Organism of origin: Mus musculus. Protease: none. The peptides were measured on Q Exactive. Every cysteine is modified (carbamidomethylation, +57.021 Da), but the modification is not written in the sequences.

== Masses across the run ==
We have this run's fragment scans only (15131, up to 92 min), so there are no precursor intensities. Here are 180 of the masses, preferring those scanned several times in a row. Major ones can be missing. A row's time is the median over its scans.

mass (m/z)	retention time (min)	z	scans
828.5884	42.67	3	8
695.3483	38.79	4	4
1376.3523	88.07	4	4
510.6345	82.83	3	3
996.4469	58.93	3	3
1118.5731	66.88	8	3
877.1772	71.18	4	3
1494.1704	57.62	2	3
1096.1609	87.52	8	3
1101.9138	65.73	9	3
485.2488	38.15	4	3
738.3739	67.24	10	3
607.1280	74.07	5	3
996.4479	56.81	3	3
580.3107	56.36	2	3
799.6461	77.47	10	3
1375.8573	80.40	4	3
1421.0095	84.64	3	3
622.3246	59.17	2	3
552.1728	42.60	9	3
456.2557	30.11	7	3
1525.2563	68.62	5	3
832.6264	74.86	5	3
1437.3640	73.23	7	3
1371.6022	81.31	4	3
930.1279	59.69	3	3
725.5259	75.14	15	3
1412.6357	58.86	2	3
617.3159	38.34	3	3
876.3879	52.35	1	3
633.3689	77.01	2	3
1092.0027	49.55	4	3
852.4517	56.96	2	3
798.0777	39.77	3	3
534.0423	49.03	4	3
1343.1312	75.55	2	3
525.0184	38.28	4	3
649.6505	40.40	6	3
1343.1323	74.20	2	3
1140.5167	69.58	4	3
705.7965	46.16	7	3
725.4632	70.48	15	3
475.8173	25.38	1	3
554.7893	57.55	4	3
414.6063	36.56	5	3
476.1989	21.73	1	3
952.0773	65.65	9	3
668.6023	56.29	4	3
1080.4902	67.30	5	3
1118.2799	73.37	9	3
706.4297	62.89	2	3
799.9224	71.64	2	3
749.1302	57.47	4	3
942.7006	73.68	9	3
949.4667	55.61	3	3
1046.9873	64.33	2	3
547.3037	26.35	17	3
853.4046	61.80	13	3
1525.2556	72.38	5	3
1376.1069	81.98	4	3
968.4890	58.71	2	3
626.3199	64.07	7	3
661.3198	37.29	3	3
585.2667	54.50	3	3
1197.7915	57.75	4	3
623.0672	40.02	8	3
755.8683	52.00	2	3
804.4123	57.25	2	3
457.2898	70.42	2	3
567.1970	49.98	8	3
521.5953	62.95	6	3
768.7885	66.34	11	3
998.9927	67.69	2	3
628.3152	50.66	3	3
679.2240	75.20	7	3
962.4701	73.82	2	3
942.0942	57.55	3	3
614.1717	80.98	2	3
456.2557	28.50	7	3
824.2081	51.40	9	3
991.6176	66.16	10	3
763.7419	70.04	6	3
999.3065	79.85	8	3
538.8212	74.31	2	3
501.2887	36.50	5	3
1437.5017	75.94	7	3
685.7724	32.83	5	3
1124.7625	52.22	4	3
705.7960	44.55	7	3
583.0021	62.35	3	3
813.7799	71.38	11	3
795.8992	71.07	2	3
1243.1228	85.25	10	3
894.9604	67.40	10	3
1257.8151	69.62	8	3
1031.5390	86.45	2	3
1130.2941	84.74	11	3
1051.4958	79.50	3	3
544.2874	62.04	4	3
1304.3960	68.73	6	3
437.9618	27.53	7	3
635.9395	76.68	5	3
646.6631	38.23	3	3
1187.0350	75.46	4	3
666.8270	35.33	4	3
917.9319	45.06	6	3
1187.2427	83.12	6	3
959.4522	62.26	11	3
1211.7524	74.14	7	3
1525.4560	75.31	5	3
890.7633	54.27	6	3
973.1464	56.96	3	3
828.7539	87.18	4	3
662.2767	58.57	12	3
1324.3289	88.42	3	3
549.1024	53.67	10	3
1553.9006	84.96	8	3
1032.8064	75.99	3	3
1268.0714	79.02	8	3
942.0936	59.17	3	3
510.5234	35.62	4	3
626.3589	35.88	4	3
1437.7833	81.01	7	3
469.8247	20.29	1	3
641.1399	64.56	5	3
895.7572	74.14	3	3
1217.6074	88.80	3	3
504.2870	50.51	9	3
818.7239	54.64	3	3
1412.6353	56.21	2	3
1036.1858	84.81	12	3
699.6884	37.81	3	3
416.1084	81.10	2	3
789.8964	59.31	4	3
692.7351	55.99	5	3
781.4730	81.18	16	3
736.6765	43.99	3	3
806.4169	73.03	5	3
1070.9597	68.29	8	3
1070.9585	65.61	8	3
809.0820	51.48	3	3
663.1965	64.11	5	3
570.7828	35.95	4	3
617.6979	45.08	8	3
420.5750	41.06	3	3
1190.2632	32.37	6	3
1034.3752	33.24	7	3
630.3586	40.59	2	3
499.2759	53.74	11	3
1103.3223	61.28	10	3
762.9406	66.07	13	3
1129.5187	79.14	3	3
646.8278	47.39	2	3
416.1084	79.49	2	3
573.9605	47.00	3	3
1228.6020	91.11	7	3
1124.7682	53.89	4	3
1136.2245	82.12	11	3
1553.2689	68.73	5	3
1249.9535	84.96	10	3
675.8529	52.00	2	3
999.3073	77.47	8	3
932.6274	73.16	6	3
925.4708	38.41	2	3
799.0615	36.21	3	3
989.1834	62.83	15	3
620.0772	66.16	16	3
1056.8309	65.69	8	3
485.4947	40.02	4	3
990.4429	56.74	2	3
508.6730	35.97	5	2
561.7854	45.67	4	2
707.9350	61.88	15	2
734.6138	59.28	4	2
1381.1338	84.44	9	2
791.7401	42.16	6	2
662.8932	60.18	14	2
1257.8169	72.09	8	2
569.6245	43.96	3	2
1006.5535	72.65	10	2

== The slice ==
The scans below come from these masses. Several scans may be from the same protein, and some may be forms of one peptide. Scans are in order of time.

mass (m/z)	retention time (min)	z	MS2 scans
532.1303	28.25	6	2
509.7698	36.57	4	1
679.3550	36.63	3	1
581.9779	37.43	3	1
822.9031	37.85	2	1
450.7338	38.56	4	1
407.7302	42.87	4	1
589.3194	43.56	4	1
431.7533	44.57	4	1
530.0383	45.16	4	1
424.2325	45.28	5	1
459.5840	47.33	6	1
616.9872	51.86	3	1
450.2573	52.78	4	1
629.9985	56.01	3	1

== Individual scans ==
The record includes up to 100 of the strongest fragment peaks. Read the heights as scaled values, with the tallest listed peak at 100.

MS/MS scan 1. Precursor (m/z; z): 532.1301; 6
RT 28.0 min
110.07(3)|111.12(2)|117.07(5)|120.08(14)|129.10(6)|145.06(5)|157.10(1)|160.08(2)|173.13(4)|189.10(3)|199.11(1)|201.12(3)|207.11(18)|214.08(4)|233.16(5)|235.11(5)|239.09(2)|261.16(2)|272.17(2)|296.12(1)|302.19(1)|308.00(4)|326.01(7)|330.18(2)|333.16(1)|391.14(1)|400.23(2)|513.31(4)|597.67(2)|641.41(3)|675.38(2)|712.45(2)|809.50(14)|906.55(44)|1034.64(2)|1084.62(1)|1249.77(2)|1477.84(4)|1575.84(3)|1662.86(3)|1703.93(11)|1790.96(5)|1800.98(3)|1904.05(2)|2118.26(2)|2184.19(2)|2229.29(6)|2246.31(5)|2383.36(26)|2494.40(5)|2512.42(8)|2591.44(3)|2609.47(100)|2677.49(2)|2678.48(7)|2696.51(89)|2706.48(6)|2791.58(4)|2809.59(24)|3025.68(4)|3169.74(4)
Call: unidentified

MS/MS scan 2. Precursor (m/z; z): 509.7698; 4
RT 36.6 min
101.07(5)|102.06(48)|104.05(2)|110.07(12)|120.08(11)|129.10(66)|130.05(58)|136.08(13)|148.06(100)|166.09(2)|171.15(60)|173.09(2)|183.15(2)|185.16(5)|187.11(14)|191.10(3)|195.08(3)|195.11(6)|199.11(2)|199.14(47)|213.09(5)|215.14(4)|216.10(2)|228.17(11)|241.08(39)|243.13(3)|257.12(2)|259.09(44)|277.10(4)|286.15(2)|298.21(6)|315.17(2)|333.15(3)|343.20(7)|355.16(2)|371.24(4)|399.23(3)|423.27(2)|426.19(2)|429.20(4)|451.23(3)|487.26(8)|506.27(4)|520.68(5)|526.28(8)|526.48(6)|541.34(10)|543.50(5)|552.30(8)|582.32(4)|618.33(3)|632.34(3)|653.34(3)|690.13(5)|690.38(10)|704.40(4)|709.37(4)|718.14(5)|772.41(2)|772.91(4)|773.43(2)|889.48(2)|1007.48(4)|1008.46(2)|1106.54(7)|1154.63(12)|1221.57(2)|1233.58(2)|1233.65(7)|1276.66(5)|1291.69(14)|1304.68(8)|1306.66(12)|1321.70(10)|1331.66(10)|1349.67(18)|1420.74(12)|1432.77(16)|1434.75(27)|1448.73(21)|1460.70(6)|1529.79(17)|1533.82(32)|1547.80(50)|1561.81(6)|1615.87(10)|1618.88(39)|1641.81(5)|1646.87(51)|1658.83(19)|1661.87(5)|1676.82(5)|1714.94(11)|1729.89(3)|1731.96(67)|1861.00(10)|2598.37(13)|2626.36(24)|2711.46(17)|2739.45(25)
Call: VVVKDYGKESQAKDVIEE, firm
Protein: Small ribosomal subunit protein eS12 (Rps12, P63323)
Identified fragments: 148.06 y1 | 277.10 y2 | 199.14 b2 | 298.21 b3 | 541.34 b5 | 704.40 b6 | 1233.65 b11 | 1304.68 b12 | 1432.77 b13 | 1547.80 b14 | 1646.87 b15 | 130.05 y1-H2O | 259.09 y2-H2O | 1529.79 b14-H2O | 171.15 a2 | 1618.88 a15 | 315.17 internal GKE | 343.20 internal VKD | 101.07 Q immonium | 102.06 E immonium | 136.08 Y immonium

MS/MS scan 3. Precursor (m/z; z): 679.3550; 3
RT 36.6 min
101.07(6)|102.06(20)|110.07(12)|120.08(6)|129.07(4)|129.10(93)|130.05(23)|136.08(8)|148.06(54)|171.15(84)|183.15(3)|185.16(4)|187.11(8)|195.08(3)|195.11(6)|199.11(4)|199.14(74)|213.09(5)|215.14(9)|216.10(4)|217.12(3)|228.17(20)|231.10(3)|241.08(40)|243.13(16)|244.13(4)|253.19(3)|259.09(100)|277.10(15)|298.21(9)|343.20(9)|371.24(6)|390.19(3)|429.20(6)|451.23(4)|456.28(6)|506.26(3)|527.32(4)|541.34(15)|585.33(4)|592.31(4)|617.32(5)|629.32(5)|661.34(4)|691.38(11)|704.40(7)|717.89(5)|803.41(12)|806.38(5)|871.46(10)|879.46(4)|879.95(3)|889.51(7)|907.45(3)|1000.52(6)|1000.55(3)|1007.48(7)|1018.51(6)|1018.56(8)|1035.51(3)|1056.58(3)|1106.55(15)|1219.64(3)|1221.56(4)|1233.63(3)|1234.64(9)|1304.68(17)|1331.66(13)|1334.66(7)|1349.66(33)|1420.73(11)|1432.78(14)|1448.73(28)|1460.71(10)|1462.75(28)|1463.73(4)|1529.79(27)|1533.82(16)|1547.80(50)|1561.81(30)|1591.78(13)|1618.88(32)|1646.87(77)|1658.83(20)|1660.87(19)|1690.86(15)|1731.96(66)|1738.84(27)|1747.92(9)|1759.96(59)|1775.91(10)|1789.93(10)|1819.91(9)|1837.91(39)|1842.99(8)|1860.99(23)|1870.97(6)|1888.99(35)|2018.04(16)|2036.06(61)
The same neutral mass as scan 2, in a different charge state and at about the same time. The peaks in common include that scan's b5, b6, b12, b13, b14, b15, y1 and y2.
Call: VVVKDYGKESQAKDVIEE, firm
Protein: Small ribosomal subunit protein eS12 (Rps12, P63323)
Identified fragments: 148.06 y1 | 277.10 y2 | 390.19 y3 | 803.41 y7 | 1018.51 y9 | 1738.84 y15 | 1837.91 y16 | 199.14 b2 | 298.21 b3 | 541.34 b5 | 704.40 b6 | 889.51 b8 | 1018.56 b9 | 617.32 b11 2+ | 1304.68 b12 | 1432.78 b13 | 1547.80 b14 | 1646.87 b15 | 1759.96 b16 | 1888.99 b17 | 130.05 y1-H2O | 259.09 y2-H2O | 629.32 y11-H2O 2+ | 1819.91 y16-H2O | 1000.55 b9-H2O | 1529.79 b14-H2O | 1870.97 b17-H2O | 171.15 a2 | 1618.88 a15 | 1731.96 a16 | 1860.99 a17 | 2036.06 precursor | 215.14 internal IE-CO | 216.10 internal SQ | 228.17 internal VK | 243.13 internal IE | 244.13 internal KD | 343.20 internal VKD | 456.28 internal KDVI | 506.26 internal VKDY | 101.07 Q immonium | 102.06 E immonium | 136.08 Y immonium

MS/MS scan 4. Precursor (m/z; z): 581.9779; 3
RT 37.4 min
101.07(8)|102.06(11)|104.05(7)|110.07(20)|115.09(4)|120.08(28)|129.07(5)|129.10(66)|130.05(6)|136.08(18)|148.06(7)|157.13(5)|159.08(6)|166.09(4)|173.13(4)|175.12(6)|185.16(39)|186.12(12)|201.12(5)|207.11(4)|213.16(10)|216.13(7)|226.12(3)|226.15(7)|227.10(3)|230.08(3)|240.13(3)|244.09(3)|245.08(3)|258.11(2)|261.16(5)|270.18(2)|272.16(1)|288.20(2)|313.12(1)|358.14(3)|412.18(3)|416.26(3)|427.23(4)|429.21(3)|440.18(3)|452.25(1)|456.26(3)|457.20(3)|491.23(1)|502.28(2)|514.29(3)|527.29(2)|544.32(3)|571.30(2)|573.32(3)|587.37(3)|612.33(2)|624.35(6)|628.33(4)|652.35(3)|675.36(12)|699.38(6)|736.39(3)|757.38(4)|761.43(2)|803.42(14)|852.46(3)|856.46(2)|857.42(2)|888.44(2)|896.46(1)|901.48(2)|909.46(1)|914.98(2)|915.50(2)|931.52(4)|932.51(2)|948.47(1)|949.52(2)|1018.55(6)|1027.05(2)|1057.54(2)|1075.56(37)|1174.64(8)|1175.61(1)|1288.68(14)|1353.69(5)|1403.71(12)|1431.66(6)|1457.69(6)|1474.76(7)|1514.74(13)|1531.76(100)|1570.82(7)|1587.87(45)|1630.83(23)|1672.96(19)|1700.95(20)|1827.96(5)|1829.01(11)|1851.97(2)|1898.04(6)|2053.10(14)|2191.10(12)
Call: IVGADNVGSKQMQQIR, firm
Protein: Large ribosomal subunit protein uL10 (Rplp0, P14869)
Identified fragments: 175.12 y1 | 288.20 y2 | 416.26 y3 | 544.32 y4 | 675.36 y5 | 803.42 y6 | 931.52 y7 | 1018.55 y8 | 1075.56 y9 | 1174.64 y10 | 1288.68 y11 | 1403.71 y12 | 1474.76 y13 | 1531.76 y14 | 1630.83 y15 | 213.16 b2 | 270.18 b3 | 527.29 y4-NH3 | 1514.74 y14-NH3 | 757.38 y14-H2O 2+ | 185.16 a2 | 129.07 internal GA | 216.13 internal SK | 230.08 internal DN | 244.09 internal GAD | 358.14 internal GADN | 101.07 Q immonium | 104.05 M immonium

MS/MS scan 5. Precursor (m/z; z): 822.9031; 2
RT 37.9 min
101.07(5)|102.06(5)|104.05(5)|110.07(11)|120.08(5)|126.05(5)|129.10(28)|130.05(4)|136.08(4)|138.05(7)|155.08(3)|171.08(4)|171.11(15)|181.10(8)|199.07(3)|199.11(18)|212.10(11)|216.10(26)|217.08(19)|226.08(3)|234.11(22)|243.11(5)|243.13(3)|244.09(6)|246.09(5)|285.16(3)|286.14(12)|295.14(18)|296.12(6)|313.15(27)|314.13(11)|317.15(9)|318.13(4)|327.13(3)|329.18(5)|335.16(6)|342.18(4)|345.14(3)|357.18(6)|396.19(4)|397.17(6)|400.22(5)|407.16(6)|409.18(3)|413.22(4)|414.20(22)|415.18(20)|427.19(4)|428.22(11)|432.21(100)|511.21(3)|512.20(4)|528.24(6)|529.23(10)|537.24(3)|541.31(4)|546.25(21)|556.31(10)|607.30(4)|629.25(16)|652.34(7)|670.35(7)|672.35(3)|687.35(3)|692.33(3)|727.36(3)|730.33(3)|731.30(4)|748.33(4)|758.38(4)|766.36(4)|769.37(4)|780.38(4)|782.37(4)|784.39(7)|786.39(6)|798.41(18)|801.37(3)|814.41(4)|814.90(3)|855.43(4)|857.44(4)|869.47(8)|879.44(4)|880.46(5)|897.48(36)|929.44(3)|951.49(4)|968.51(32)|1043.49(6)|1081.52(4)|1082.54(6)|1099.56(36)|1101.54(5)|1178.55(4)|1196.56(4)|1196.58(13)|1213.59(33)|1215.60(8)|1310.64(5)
Call: IGDAAKNQVAMNPTNT, firm
Protein: Heat shock cognate 71 kDa protein (Hspa8, P63017) (or a close relative)
Identified fragments: 234.11 y2 | 335.16 y3 | 432.21 y4 | 546.25 y5 | 748.33 y7 | 766.36 y15 2+ | 171.11 b2 | 286.14 b3 | 357.18 b4 | 428.22 b5 | 556.31 b6 | 670.35 b7 | 798.41 b8 | 897.48 b9 | 968.51 b10 | 1099.56 b11 | 1213.59 b12 | 607.30 b12 2+ | 1310.64 b13 | 102.06 y1-H2O | 216.10 y2-H2O | 217.08 y2-NH3 | 317.15 y3-H2O | 318.13 y3-NH3 | 414.20 y4-H2O | 415.18 y4-NH3 | 528.24 y5-H2O | 529.23 y5-NH3 | 731.30 y7-NH3 | 652.34 b7-H2O | 880.46 b9-NH3 | 951.49 b10-NH3 | 1082.54 b11-NH3 | 1196.58 b12-NH3 | 329.18 a4 | 400.22 a5 | 181.10 internal PT-H2O | 199.11 internal PT | 212.10 internal NP | 243.11 internal NQ | 244.09 internal GDA | 246.09 internal MN | 295.14 internal NPT-H2O | 313.15 internal NPT | 342.18 internal NQV | 427.19 internal NPTN | 101.07 Q immonium | 104.05 M immonium

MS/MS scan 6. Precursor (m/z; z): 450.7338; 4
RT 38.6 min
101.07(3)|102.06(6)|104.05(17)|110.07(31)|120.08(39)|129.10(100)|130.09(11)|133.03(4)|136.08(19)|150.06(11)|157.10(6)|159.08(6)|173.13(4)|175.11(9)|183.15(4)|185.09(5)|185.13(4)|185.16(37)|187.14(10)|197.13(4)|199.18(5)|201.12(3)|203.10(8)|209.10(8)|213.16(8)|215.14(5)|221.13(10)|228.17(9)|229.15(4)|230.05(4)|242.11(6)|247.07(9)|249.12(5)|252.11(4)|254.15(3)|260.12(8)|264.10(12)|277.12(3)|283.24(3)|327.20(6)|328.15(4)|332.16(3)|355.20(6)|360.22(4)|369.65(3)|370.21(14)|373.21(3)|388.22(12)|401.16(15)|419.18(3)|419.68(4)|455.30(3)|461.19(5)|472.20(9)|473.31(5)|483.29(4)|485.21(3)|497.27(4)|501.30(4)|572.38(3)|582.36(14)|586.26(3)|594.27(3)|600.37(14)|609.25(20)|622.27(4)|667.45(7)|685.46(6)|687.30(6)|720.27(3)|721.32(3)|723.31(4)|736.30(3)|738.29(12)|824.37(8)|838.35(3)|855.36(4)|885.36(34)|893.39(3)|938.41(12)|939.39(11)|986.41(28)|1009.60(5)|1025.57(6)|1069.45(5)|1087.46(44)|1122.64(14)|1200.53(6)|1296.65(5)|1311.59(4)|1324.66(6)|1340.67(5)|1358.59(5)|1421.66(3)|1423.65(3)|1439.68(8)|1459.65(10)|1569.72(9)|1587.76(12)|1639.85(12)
Call: LVKTGTITTFEHAHNM, firm
Protein: Elongation factor 2 (Eef2, P58252)
Identified fragments: 150.06 y1 | 264.10 y2 | 401.16 y3 | 472.20 y4 | 609.25 y5 | 738.29 y6 | 369.65 y6 2+ | 885.36 y7 | 986.41 y8 | 1087.46 y9 | 1459.65 y13 | 1587.76 y14 | 213.16 b2 | 600.37 b6 | 247.07 y2-NH3 | 1069.45 y9-H2O | 582.36 b6-H2O | 185.16 a2 | 572.38 a6 | 159.08 internal TG | 175.11 internal TT-CO | 185.09 internal TT-H2O | 187.14 internal TI-CO | 197.13 internal TI-H2O | 203.10 internal TT | 209.10 internal HA | 215.14 internal TI | 221.13 internal TF-CO | 228.17 internal VK | 242.11 internal TGT-H2O | 249.12 internal TF | 252.11 internal HN | 260.12 internal TGT | 277.12 internal FE | 373.21 internal TGTI | 388.22 internal KTGT | 102.06 E immonium | 104.05 M immonium | 110.07 H immonium | 120.08 F immonium

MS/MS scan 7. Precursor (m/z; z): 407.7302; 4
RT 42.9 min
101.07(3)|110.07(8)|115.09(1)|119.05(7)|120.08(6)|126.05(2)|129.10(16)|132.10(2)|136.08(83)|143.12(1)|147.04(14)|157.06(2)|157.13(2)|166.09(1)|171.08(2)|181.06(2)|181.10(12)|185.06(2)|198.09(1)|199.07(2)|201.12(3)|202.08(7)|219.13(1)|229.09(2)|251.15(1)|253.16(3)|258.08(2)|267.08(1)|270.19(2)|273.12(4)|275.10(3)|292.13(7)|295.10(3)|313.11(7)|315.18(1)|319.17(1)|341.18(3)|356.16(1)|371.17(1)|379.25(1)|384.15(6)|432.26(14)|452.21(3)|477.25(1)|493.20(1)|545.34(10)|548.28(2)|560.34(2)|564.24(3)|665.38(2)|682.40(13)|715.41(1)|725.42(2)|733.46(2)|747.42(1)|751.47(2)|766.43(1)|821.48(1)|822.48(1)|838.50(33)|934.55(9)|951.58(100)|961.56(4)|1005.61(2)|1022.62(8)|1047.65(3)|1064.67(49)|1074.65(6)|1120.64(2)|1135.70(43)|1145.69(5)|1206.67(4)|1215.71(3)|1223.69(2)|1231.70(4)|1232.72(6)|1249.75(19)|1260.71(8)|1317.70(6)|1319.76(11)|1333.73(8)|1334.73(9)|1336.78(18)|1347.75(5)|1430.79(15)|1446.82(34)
Call: YQSNAILRHLGRSL, firm
Protein: Glutathione S-transferase P 2 (Gstp2, P46425) (or a close relative)
Identified fragments: 132.10 y1 | 219.13 y2 | 432.26 y4 | 545.34 y5 | 682.40 y6 | 838.50 y7 | 951.58 y8 | 1064.67 y9 | 1135.70 y10 | 1249.75 y11 | 1336.78 y12 | 292.13 b2 | 493.20 b4 | 564.24 b5 | 201.12 y2-H2O | 665.38 y6-NH3 | 821.48 y7-NH3 | 934.55 y8-NH3 | 1047.65 y9-NH3 | 1232.72 y11-NH3 | 1319.76 y12-NH3 | 1446.82 y13-H2O | 275.10 b2-NH3 | 202.08 internal SN | 251.15 internal HL | 270.19 internal LR | 273.12 internal SNA | 101.07 Q immonium | 110.07 H immonium | 136.08 Y immonium

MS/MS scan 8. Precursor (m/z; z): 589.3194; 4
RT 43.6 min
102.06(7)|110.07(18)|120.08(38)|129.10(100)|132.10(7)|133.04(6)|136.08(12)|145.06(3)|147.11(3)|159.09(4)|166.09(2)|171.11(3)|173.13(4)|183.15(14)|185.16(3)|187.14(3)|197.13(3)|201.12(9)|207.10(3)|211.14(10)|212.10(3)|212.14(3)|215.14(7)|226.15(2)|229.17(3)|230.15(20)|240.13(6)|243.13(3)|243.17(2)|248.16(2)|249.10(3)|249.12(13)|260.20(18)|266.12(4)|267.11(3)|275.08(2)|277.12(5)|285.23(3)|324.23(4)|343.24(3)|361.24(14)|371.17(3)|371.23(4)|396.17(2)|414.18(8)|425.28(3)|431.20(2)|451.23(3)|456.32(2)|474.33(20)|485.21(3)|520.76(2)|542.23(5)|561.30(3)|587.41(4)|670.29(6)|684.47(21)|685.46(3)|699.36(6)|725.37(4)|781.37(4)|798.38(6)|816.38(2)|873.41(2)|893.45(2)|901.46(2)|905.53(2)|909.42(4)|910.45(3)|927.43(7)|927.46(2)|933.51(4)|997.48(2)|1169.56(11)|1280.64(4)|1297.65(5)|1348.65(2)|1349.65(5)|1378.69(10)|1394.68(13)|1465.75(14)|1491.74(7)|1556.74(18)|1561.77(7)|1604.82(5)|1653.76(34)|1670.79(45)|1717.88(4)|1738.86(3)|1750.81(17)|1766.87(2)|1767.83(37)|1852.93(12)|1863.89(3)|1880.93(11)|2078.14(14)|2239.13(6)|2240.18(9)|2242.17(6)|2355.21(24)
Call: FEHQQKELEKVCNPIITKL, firm
Protein: Heat shock cognate 71 kDa protein (Hspa8, P63017)
Identified fragments: 132.10 y1 | 260.20 y2 | 361.24 y3 | 474.33 y4 | 587.41 y5 | 684.47 y6 | 2078.14 y17 | 277.12 b2 | 414.18 b3 | 542.23 b4 | 670.29 b5 | 798.38 b6 | 927.43 b7 | 520.76 b8 2+ | 1169.56 b9 | 1297.65 b10 | 1556.74 b12 | 1670.79 b13 | 1767.83 b14 | 1880.93 b15 | 243.17 y2-NH3 | 343.24 y3-H2O | 456.32 y4-H2O | 396.17 b3-H2O | 781.37 b6-NH3 | 909.42 b7-H2O | 1280.64 b10-NH3 | 1378.69 b11-H2O | 1653.76 b13-NH3 | 1750.81 b14-NH3 | 1863.89 b15-NH3 | 249.12 a2 | 1852.93 a15 | 183.15 internal PI-CO | 187.14 internal IT-CO | 197.13 internal IT-H2O | 211.14 internal PI | 212.10 internal NP | 212.14 internal TK-H2O | 215.14 internal IT | 230.15 internal TK | 243.13 internal EL | 249.10 internal EH-H2O | 266.12 internal HQ | 267.11 internal EH | 275.08 internal CN | 324.23 internal PII | 371.23 internal KEL | 425.28 internal PIIT | 485.21 internal CNPI | 102.06 E immonium | 110.07 H immonium | 120.08 F immonium | 133.04 C(cam) immonium

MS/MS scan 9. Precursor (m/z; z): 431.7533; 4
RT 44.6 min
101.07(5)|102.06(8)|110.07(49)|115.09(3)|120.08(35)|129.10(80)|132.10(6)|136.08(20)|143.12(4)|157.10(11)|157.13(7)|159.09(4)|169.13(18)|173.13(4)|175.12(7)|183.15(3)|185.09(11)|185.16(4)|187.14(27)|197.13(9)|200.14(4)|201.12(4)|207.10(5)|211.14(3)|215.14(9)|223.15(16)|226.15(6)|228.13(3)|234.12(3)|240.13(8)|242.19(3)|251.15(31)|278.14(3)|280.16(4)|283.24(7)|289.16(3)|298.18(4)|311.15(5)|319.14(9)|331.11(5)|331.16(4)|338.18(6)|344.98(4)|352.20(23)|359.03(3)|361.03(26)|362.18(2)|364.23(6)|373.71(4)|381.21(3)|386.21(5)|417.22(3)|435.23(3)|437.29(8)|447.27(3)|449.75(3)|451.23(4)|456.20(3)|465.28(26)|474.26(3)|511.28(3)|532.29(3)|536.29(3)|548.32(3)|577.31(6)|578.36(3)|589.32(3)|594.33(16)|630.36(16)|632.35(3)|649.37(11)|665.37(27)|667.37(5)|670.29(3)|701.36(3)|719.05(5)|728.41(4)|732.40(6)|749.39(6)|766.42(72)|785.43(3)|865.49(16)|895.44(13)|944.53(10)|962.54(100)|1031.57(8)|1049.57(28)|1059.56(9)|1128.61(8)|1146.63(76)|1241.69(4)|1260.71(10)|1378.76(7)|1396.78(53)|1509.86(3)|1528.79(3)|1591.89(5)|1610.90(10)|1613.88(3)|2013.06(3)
Call: ITIHLPSPVTAQKYR, firm
Protein: Elongation factor 2 (Eef2, P58252)
Identified fragments: 175.12 y1 | 338.18 y2 | 594.33 y4 | 665.37 y5 | 766.42 y6 | 865.49 y7 | 962.54 y8 | 1049.57 y9 | 1146.63 y10 | 630.36 y11 2+ | 1396.78 y12 | 1509.86 y13 | 1610.90 y14 | 215.14 b2 | 465.28 b4 | 578.36 b5 | 577.31 y4-NH3 | 289.16 y4-NH3 2+ | 749.39 y6-NH3 | 944.53 y8-H2O | 1031.57 y9-H2O | 1128.61 y10-H2O | 1378.76 y12-H2O | 197.13 b2-H2O | 447.27 b4-H2O | 1241.69 b12-NH3 | 187.14 a2 | 437.29 a4 | 157.10 internal PS-CO | 173.13 internal VT-CO | 183.15 internal LP-CO | 185.09 internal PS | 201.12 internal VT | 211.14 internal LP | 223.15 internal IH-CO | 251.15 internal IH | 280.16 internal LPS-H2O | 298.18 internal LPS | 352.20 internal TIH | 364.23 internal IHL | 381.21 internal PSPV | 435.23 internal HLPS | 101.07 Q immonium | 110.07 H immonium | 136.08 Y immonium

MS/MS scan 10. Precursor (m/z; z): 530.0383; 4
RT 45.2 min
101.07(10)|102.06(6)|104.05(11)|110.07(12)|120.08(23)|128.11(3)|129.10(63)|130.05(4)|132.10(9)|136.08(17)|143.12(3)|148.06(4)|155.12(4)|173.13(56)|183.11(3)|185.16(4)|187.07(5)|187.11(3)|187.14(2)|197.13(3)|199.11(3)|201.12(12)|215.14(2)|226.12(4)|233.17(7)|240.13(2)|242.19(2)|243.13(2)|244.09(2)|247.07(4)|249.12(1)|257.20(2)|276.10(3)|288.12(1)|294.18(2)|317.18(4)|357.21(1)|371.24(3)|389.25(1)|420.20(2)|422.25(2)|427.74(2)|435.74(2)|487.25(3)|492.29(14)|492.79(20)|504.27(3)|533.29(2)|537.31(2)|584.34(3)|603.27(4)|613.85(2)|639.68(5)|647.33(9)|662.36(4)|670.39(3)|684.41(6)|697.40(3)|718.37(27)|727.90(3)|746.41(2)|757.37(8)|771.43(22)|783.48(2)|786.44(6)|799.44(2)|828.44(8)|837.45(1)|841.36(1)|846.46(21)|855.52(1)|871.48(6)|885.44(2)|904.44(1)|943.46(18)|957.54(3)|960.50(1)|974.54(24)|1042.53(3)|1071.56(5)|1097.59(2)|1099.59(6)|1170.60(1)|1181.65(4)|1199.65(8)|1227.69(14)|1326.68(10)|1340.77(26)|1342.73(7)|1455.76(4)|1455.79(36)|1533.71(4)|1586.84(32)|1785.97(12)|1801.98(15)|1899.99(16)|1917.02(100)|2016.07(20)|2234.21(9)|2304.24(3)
Call: TVDQIRAIMDKKANIRNM, firm
Protein: Elongation factor 2 (Eef2, P58252)
Identified fragments: 420.20 y3 | 533.29 y4 | 647.33 y5 | 718.37 y6 | 846.46 y7 | 974.54 y8 | 1801.98 y15 | 1917.02 y16 | 639.68 y16 3+ | 2016.07 y17 | 201.12 b2 | 247.07 y2-NH3 | 957.54 y8-NH3 | 1071.56 y9-H2O | 1899.99 y16-NH3 | 183.11 b2-H2O | 173.13 a2 | 101.07 Q immonium | 104.05 M immonium

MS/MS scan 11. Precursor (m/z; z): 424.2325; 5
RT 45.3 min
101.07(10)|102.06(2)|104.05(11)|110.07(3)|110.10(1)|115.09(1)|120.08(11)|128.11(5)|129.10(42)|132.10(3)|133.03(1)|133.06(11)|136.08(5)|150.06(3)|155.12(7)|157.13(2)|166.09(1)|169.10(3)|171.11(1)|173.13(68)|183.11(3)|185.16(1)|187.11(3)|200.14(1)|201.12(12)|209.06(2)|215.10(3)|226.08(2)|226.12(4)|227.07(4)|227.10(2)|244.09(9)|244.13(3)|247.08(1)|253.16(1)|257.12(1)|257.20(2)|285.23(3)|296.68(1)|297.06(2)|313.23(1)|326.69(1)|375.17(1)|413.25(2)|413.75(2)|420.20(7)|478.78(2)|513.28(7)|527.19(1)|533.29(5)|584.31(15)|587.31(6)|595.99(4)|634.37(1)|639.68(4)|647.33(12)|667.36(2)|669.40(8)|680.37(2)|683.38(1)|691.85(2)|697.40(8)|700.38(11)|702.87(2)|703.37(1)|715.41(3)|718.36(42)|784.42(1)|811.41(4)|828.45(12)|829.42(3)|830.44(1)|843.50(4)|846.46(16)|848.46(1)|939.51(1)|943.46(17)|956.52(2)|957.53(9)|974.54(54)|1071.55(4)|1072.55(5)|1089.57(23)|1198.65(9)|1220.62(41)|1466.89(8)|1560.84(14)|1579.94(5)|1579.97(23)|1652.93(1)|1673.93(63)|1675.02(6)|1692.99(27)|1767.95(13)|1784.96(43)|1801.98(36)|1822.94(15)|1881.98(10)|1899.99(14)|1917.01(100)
Same neutral mass as scan 10, in a different charge state and at about the same time. Shared peaks include scan 10's y3, y4, y5, y6, y7, y15, y16 and y16 3+.
Call: TVDQIRAIMDKKANIRNM, firm
Protein: Elongation factor 2 (Eef2, P58252)
Identified fragments: 150.06 y1 | 420.20 y3 | 533.29 y4 | 647.33 y5 | 718.36 y6 | 846.46 y7 | 1220.62 y10 | 667.36 y11 2+ | 702.87 y12 2+ | 1560.84 y13 | 1673.93 y14 | 1801.98 y15 | 1917.01 y16 | 639.68 y16 3+ | 201.12 b2 | 247.08 y2-NH3 | 957.53 y8-NH3 | 1072.55 y9-NH3 | 1784.96 y15-NH3 | 1899.99 y16-NH3 | 183.11 b2-H2O | 173.13 a2 | 187.11 internal VD-CO | 200.14 internal KA | 215.10 internal VD | 244.09 internal DQ | 244.13 internal DK | 257.20 internal KK | 375.17 internal MDK | 513.28 internal DQIR | 101.07 Q immonium | 104.05 M immonium

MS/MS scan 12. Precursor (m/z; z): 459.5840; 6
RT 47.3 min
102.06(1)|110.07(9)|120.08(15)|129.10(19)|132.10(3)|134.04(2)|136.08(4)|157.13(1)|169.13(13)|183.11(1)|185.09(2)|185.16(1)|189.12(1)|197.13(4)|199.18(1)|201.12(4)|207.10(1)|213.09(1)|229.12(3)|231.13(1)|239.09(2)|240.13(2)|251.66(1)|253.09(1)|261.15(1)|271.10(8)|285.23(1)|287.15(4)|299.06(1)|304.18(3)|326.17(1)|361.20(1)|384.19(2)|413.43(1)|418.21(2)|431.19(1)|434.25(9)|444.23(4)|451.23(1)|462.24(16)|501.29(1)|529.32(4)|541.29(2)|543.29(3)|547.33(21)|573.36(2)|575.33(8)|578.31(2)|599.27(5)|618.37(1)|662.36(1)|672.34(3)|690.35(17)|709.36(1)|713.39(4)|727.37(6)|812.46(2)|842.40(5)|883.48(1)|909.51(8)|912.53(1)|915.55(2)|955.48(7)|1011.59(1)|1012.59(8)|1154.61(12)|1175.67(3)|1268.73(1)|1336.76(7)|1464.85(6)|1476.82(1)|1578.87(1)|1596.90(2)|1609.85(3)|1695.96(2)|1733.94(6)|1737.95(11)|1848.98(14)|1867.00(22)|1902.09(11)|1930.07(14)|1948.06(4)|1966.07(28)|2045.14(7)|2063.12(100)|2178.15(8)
Call: FRGTLDPVEKALRDAKLDKSQIHD, firm
Protein: Heat shock cognate 71 kDa protein (Hspa8, P63017)
Identified fragments: 134.04 y1 | 271.10 y2 | 384.19 y3 | 599.27 y5 | 727.37 y6 | 842.40 y7 | 955.48 y8 | 1154.61 y10 | 1609.85 y14 | 1737.95 y15 | 1867.00 y16 | 1966.07 y17 | 2063.12 y18 | 2178.15 y19 | 304.18 b2 | 361.20 b3 | 462.24 b4 | 575.33 b5 | 690.35 b6 | 253.09 y2-H2O | 709.36 y6-H2O | 1848.98 y16-H2O | 1948.06 y17-H2O | 287.15 b2-NH3 | 444.23 b4-H2O | 672.34 b6-H2O | 434.25 a4 | 547.33 a5 | 662.36 a6 | 169.13 internal PV-CO | 185.09 internal DP-CO | 197.13 internal PV | 201.12 internal LD-CO | 213.09 internal DP | 229.12 internal LD | 326.17 internal LDP | 102.06 E immonium | 110.07 H immonium | 120.08 F immonium

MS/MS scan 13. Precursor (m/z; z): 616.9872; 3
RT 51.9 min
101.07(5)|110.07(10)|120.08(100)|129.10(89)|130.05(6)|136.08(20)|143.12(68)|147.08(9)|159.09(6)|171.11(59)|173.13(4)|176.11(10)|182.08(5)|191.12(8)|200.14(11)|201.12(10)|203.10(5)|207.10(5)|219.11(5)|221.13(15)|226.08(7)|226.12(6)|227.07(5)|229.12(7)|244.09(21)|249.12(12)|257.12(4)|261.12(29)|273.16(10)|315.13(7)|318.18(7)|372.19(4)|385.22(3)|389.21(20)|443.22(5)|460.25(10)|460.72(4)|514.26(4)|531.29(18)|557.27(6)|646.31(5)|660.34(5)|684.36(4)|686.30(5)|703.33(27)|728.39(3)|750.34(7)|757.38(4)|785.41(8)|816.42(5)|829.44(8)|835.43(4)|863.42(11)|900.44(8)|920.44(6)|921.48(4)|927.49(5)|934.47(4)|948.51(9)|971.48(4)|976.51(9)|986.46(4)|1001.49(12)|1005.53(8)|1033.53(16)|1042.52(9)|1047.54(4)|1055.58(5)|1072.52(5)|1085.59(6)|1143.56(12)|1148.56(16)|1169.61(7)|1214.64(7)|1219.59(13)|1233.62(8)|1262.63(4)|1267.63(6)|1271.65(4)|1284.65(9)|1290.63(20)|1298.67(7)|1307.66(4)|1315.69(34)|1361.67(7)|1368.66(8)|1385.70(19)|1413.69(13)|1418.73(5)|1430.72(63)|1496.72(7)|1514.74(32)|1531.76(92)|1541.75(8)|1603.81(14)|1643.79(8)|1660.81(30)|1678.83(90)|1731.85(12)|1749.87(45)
Call: VAFTDTERLIGDAAKNQ, firm
Protein: Heat shock cognate 71 kDa protein (Hspa8, P63017) (or a close relative)
Identified fragments: 147.08 y1 | 261.12 y2 | 389.21 y3 | 460.25 y4 | 531.29 y5 | 646.31 y6 | 703.33 y7 | 816.42 y8 | 1214.64 y11 | 1315.69 y12 | 1430.72 y13 | 1531.76 y14 | 1678.83 y15 | 1749.87 y16 | 171.11 b2 | 318.18 b3 | 920.44 b8 | 460.72 b8 2+ | 1033.53 b9 | 130.05 y1-NH3 | 244.09 y2-NH3 | 372.19 y3-NH3 | 443.22 y4-NH3 | 514.26 y5-NH3 | 686.30 y7-NH3 | 1298.67 y12-NH3 | 1413.69 y13-NH3 | 1514.74 y14-NH3 | 757.38 y14-H2O 2+ | 1660.81 y15-H2O | 1731.85 y16-H2O | 143.12 a2 | 1005.53 a9 | 191.12 internal AF-CO | 200.14 internal AK | 219.11 internal AF | 221.13 internal FT-CO | 249.12 internal FT | 315.13 internal GDAA | 385.22 internal AAKN | 101.07 Q immonium | 120.08 F immonium

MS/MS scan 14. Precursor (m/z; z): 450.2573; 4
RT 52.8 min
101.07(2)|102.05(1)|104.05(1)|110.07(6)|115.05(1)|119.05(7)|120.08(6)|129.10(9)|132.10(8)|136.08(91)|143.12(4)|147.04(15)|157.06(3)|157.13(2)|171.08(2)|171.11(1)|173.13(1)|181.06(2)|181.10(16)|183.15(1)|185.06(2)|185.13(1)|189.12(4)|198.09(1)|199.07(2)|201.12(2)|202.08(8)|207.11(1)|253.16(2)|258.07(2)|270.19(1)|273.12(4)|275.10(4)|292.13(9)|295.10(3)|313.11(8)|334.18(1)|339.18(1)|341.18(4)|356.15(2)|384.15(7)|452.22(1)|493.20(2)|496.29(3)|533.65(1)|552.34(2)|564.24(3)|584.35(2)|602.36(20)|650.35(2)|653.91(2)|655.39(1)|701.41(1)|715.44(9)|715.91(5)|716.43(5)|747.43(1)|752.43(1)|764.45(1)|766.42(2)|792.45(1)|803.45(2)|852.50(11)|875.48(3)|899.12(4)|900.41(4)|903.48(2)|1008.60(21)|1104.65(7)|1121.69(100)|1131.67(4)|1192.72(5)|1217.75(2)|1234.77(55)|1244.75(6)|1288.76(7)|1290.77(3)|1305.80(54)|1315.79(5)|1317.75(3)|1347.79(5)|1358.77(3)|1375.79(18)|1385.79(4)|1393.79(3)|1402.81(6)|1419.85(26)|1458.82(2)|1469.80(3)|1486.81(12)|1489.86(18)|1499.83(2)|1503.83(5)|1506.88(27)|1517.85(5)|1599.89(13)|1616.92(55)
Against scan 7, the neutral mass is about 170.11 Da heavier. The peaks in common include scan 7's b2, b4, b5 and y1. Moved by the same mass: that scan's y4 to 602.36 (y6 here), y5 to 715.44 (y7 here), y6 to 852.50 (y8 here), y7 to 1008.60 (y9 here), y8 to 1121.69 (y10 here).
Call: YQSNAILRHLGRSLGL, firm
Protein: Glutathione S-transferase P 2 (Gstp2, P46425) (or a close relative)
Identified fragments: 132.10 y1 | 189.12 y2 | 602.36 y6 | 715.44 y7 | 852.50 y8 | 1008.60 y9 | 1121.69 y10 | 1234.77 y11 | 1305.80 y12 | 1419.85 y13 | 1506.88 y14 | 292.13 b2 | 493.20 b4 | 564.24 b5 | 171.11 y2-H2O | 584.35 y6-H2O | 496.29 y9-NH3 2+ | 552.34 y10-H2O 2+ | 1217.75 y11-NH3 | 1489.86 y14-NH3 | 1616.92 y15-H2O | 275.10 b2-NH3 | 157.13 internal AI-CO | 173.13 internal SL-CO | 185.13 internal AI | 201.12 internal SL | 202.08 internal SN | 270.19 internal LR | 273.12 internal SNA | 110.07 H immonium | 136.08 Y immonium

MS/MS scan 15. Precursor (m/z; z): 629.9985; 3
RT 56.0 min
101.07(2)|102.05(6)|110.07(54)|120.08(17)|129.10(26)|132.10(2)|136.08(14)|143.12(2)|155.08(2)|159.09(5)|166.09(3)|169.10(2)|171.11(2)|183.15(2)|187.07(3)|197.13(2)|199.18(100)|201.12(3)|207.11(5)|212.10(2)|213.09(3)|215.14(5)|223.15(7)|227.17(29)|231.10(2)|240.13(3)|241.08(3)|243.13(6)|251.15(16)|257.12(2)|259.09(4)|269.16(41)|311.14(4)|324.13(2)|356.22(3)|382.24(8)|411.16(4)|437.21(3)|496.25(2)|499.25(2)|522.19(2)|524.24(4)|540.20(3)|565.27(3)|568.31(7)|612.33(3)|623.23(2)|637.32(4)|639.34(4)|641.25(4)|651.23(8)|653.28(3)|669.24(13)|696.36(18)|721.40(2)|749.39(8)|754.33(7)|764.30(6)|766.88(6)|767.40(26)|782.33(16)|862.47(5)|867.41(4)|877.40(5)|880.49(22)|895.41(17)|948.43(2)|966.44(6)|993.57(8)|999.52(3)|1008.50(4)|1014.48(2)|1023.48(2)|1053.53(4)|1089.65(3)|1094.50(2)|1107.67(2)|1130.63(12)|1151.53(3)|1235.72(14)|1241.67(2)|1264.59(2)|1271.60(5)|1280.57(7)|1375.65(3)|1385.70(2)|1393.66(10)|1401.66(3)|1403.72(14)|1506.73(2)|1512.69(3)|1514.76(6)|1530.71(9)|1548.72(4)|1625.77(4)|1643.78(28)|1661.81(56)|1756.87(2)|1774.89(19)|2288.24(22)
Call: IIEESGEHIIAGAGELHL, firm
Protein: Elongation factor 2 (Eef2, P58252)
Identified fragments: 132.10 y1 | 269.16 y2 | 382.24 y3 | 568.31 y5 | 639.34 y6 | 696.36 y7 | 767.40 y8 | 880.49 y9 | 993.57 y10 | 1130.63 y11 | 1403.72 y14 | 766.88 y15 2+ | 1661.81 y16 | 1774.89 y17 | 227.17 b2 | 356.22 b3 | 895.41 b8 | 1008.50 b9 | 1506.73 b15 | 1756.87 b17 | 251.15 y2-H2O | 749.39 y8-H2O | 862.47 y9-H2O | 1385.70 y14-H2O | 1514.76 y15-H2O | 1643.78 y16-H2O | 877.40 b8-H2O | 199.18 a2 | 867.41 a8 | 187.07 internal GE | 215.14 internal IE-CO | 231.10 internal EE-CO | 241.08 internal EE-H2O | 243.13 internal IE | 257.12 internal AGAG | 259.09 internal EE | 324.13 internal GEH | 411.16 internal SGEH | 437.21 internal GEHI | 102.05 E immonium | 110.07 H immonium

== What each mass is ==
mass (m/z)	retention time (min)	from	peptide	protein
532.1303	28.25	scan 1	unassigned	-
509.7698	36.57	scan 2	VVVKDYGKESQAKDVIEE	Rps12
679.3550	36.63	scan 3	VVVKDYGKESQAKDVIEE	Rps12
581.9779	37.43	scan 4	IVGADNVGSKQMQQIR	Rplp0
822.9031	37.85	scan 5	IGDAAKNQVAMNPTNT	Hspa8 (or a close relative)
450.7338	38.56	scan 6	LVKTGTITTFEHAHNM	Eef2
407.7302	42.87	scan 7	YQSNAILRHLGRSL	Gstp2 (or a close relative)
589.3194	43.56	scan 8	FEHQQKELEKVCNPIITKL	Hspa8
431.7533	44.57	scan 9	ITIHLPSPVTAQKYR	Eef2
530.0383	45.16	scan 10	TVDQIRAIMDKKANIRNM	Eef2
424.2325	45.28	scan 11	TVDQIRAIMDKKANIRNM	Eef2
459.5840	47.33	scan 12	FRGTLDPVEKALRDAKLDKSQIHD	Hspa8
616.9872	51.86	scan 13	VAFTDTERLIGDAAKNQ	Hspa8 (or a close relative)
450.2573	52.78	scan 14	YQSNAILRHLGRSLGL	Gstp2 (or a close relative)
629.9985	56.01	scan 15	IIEESGEHIIAGAGELHL	Eef2

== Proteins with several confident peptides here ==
- Scans 5, 8, 12 and 13: 4 peptides of Heat shock cognate 71 kDa protein (Hspa8, P63017). These scans cover residues 42-66, 310-333 and 592-610 of its 646 residues. 2 of the peptides could also come from a close relative.
- Scans 6, 9, 10, 11 and 15: 4 peptides of Elongation factor 2 (Eef2, P58252). These scans cover residues 5-22, 354-368, 479-494 and 537-554 of its 858 residues.
- Scans 7 and 14: 2 peptides of Glutathione S-transferase P 2 (Gstp2, P46425). These scans cover residues 64-79 of its 210 residues. Each could also come from a close relative.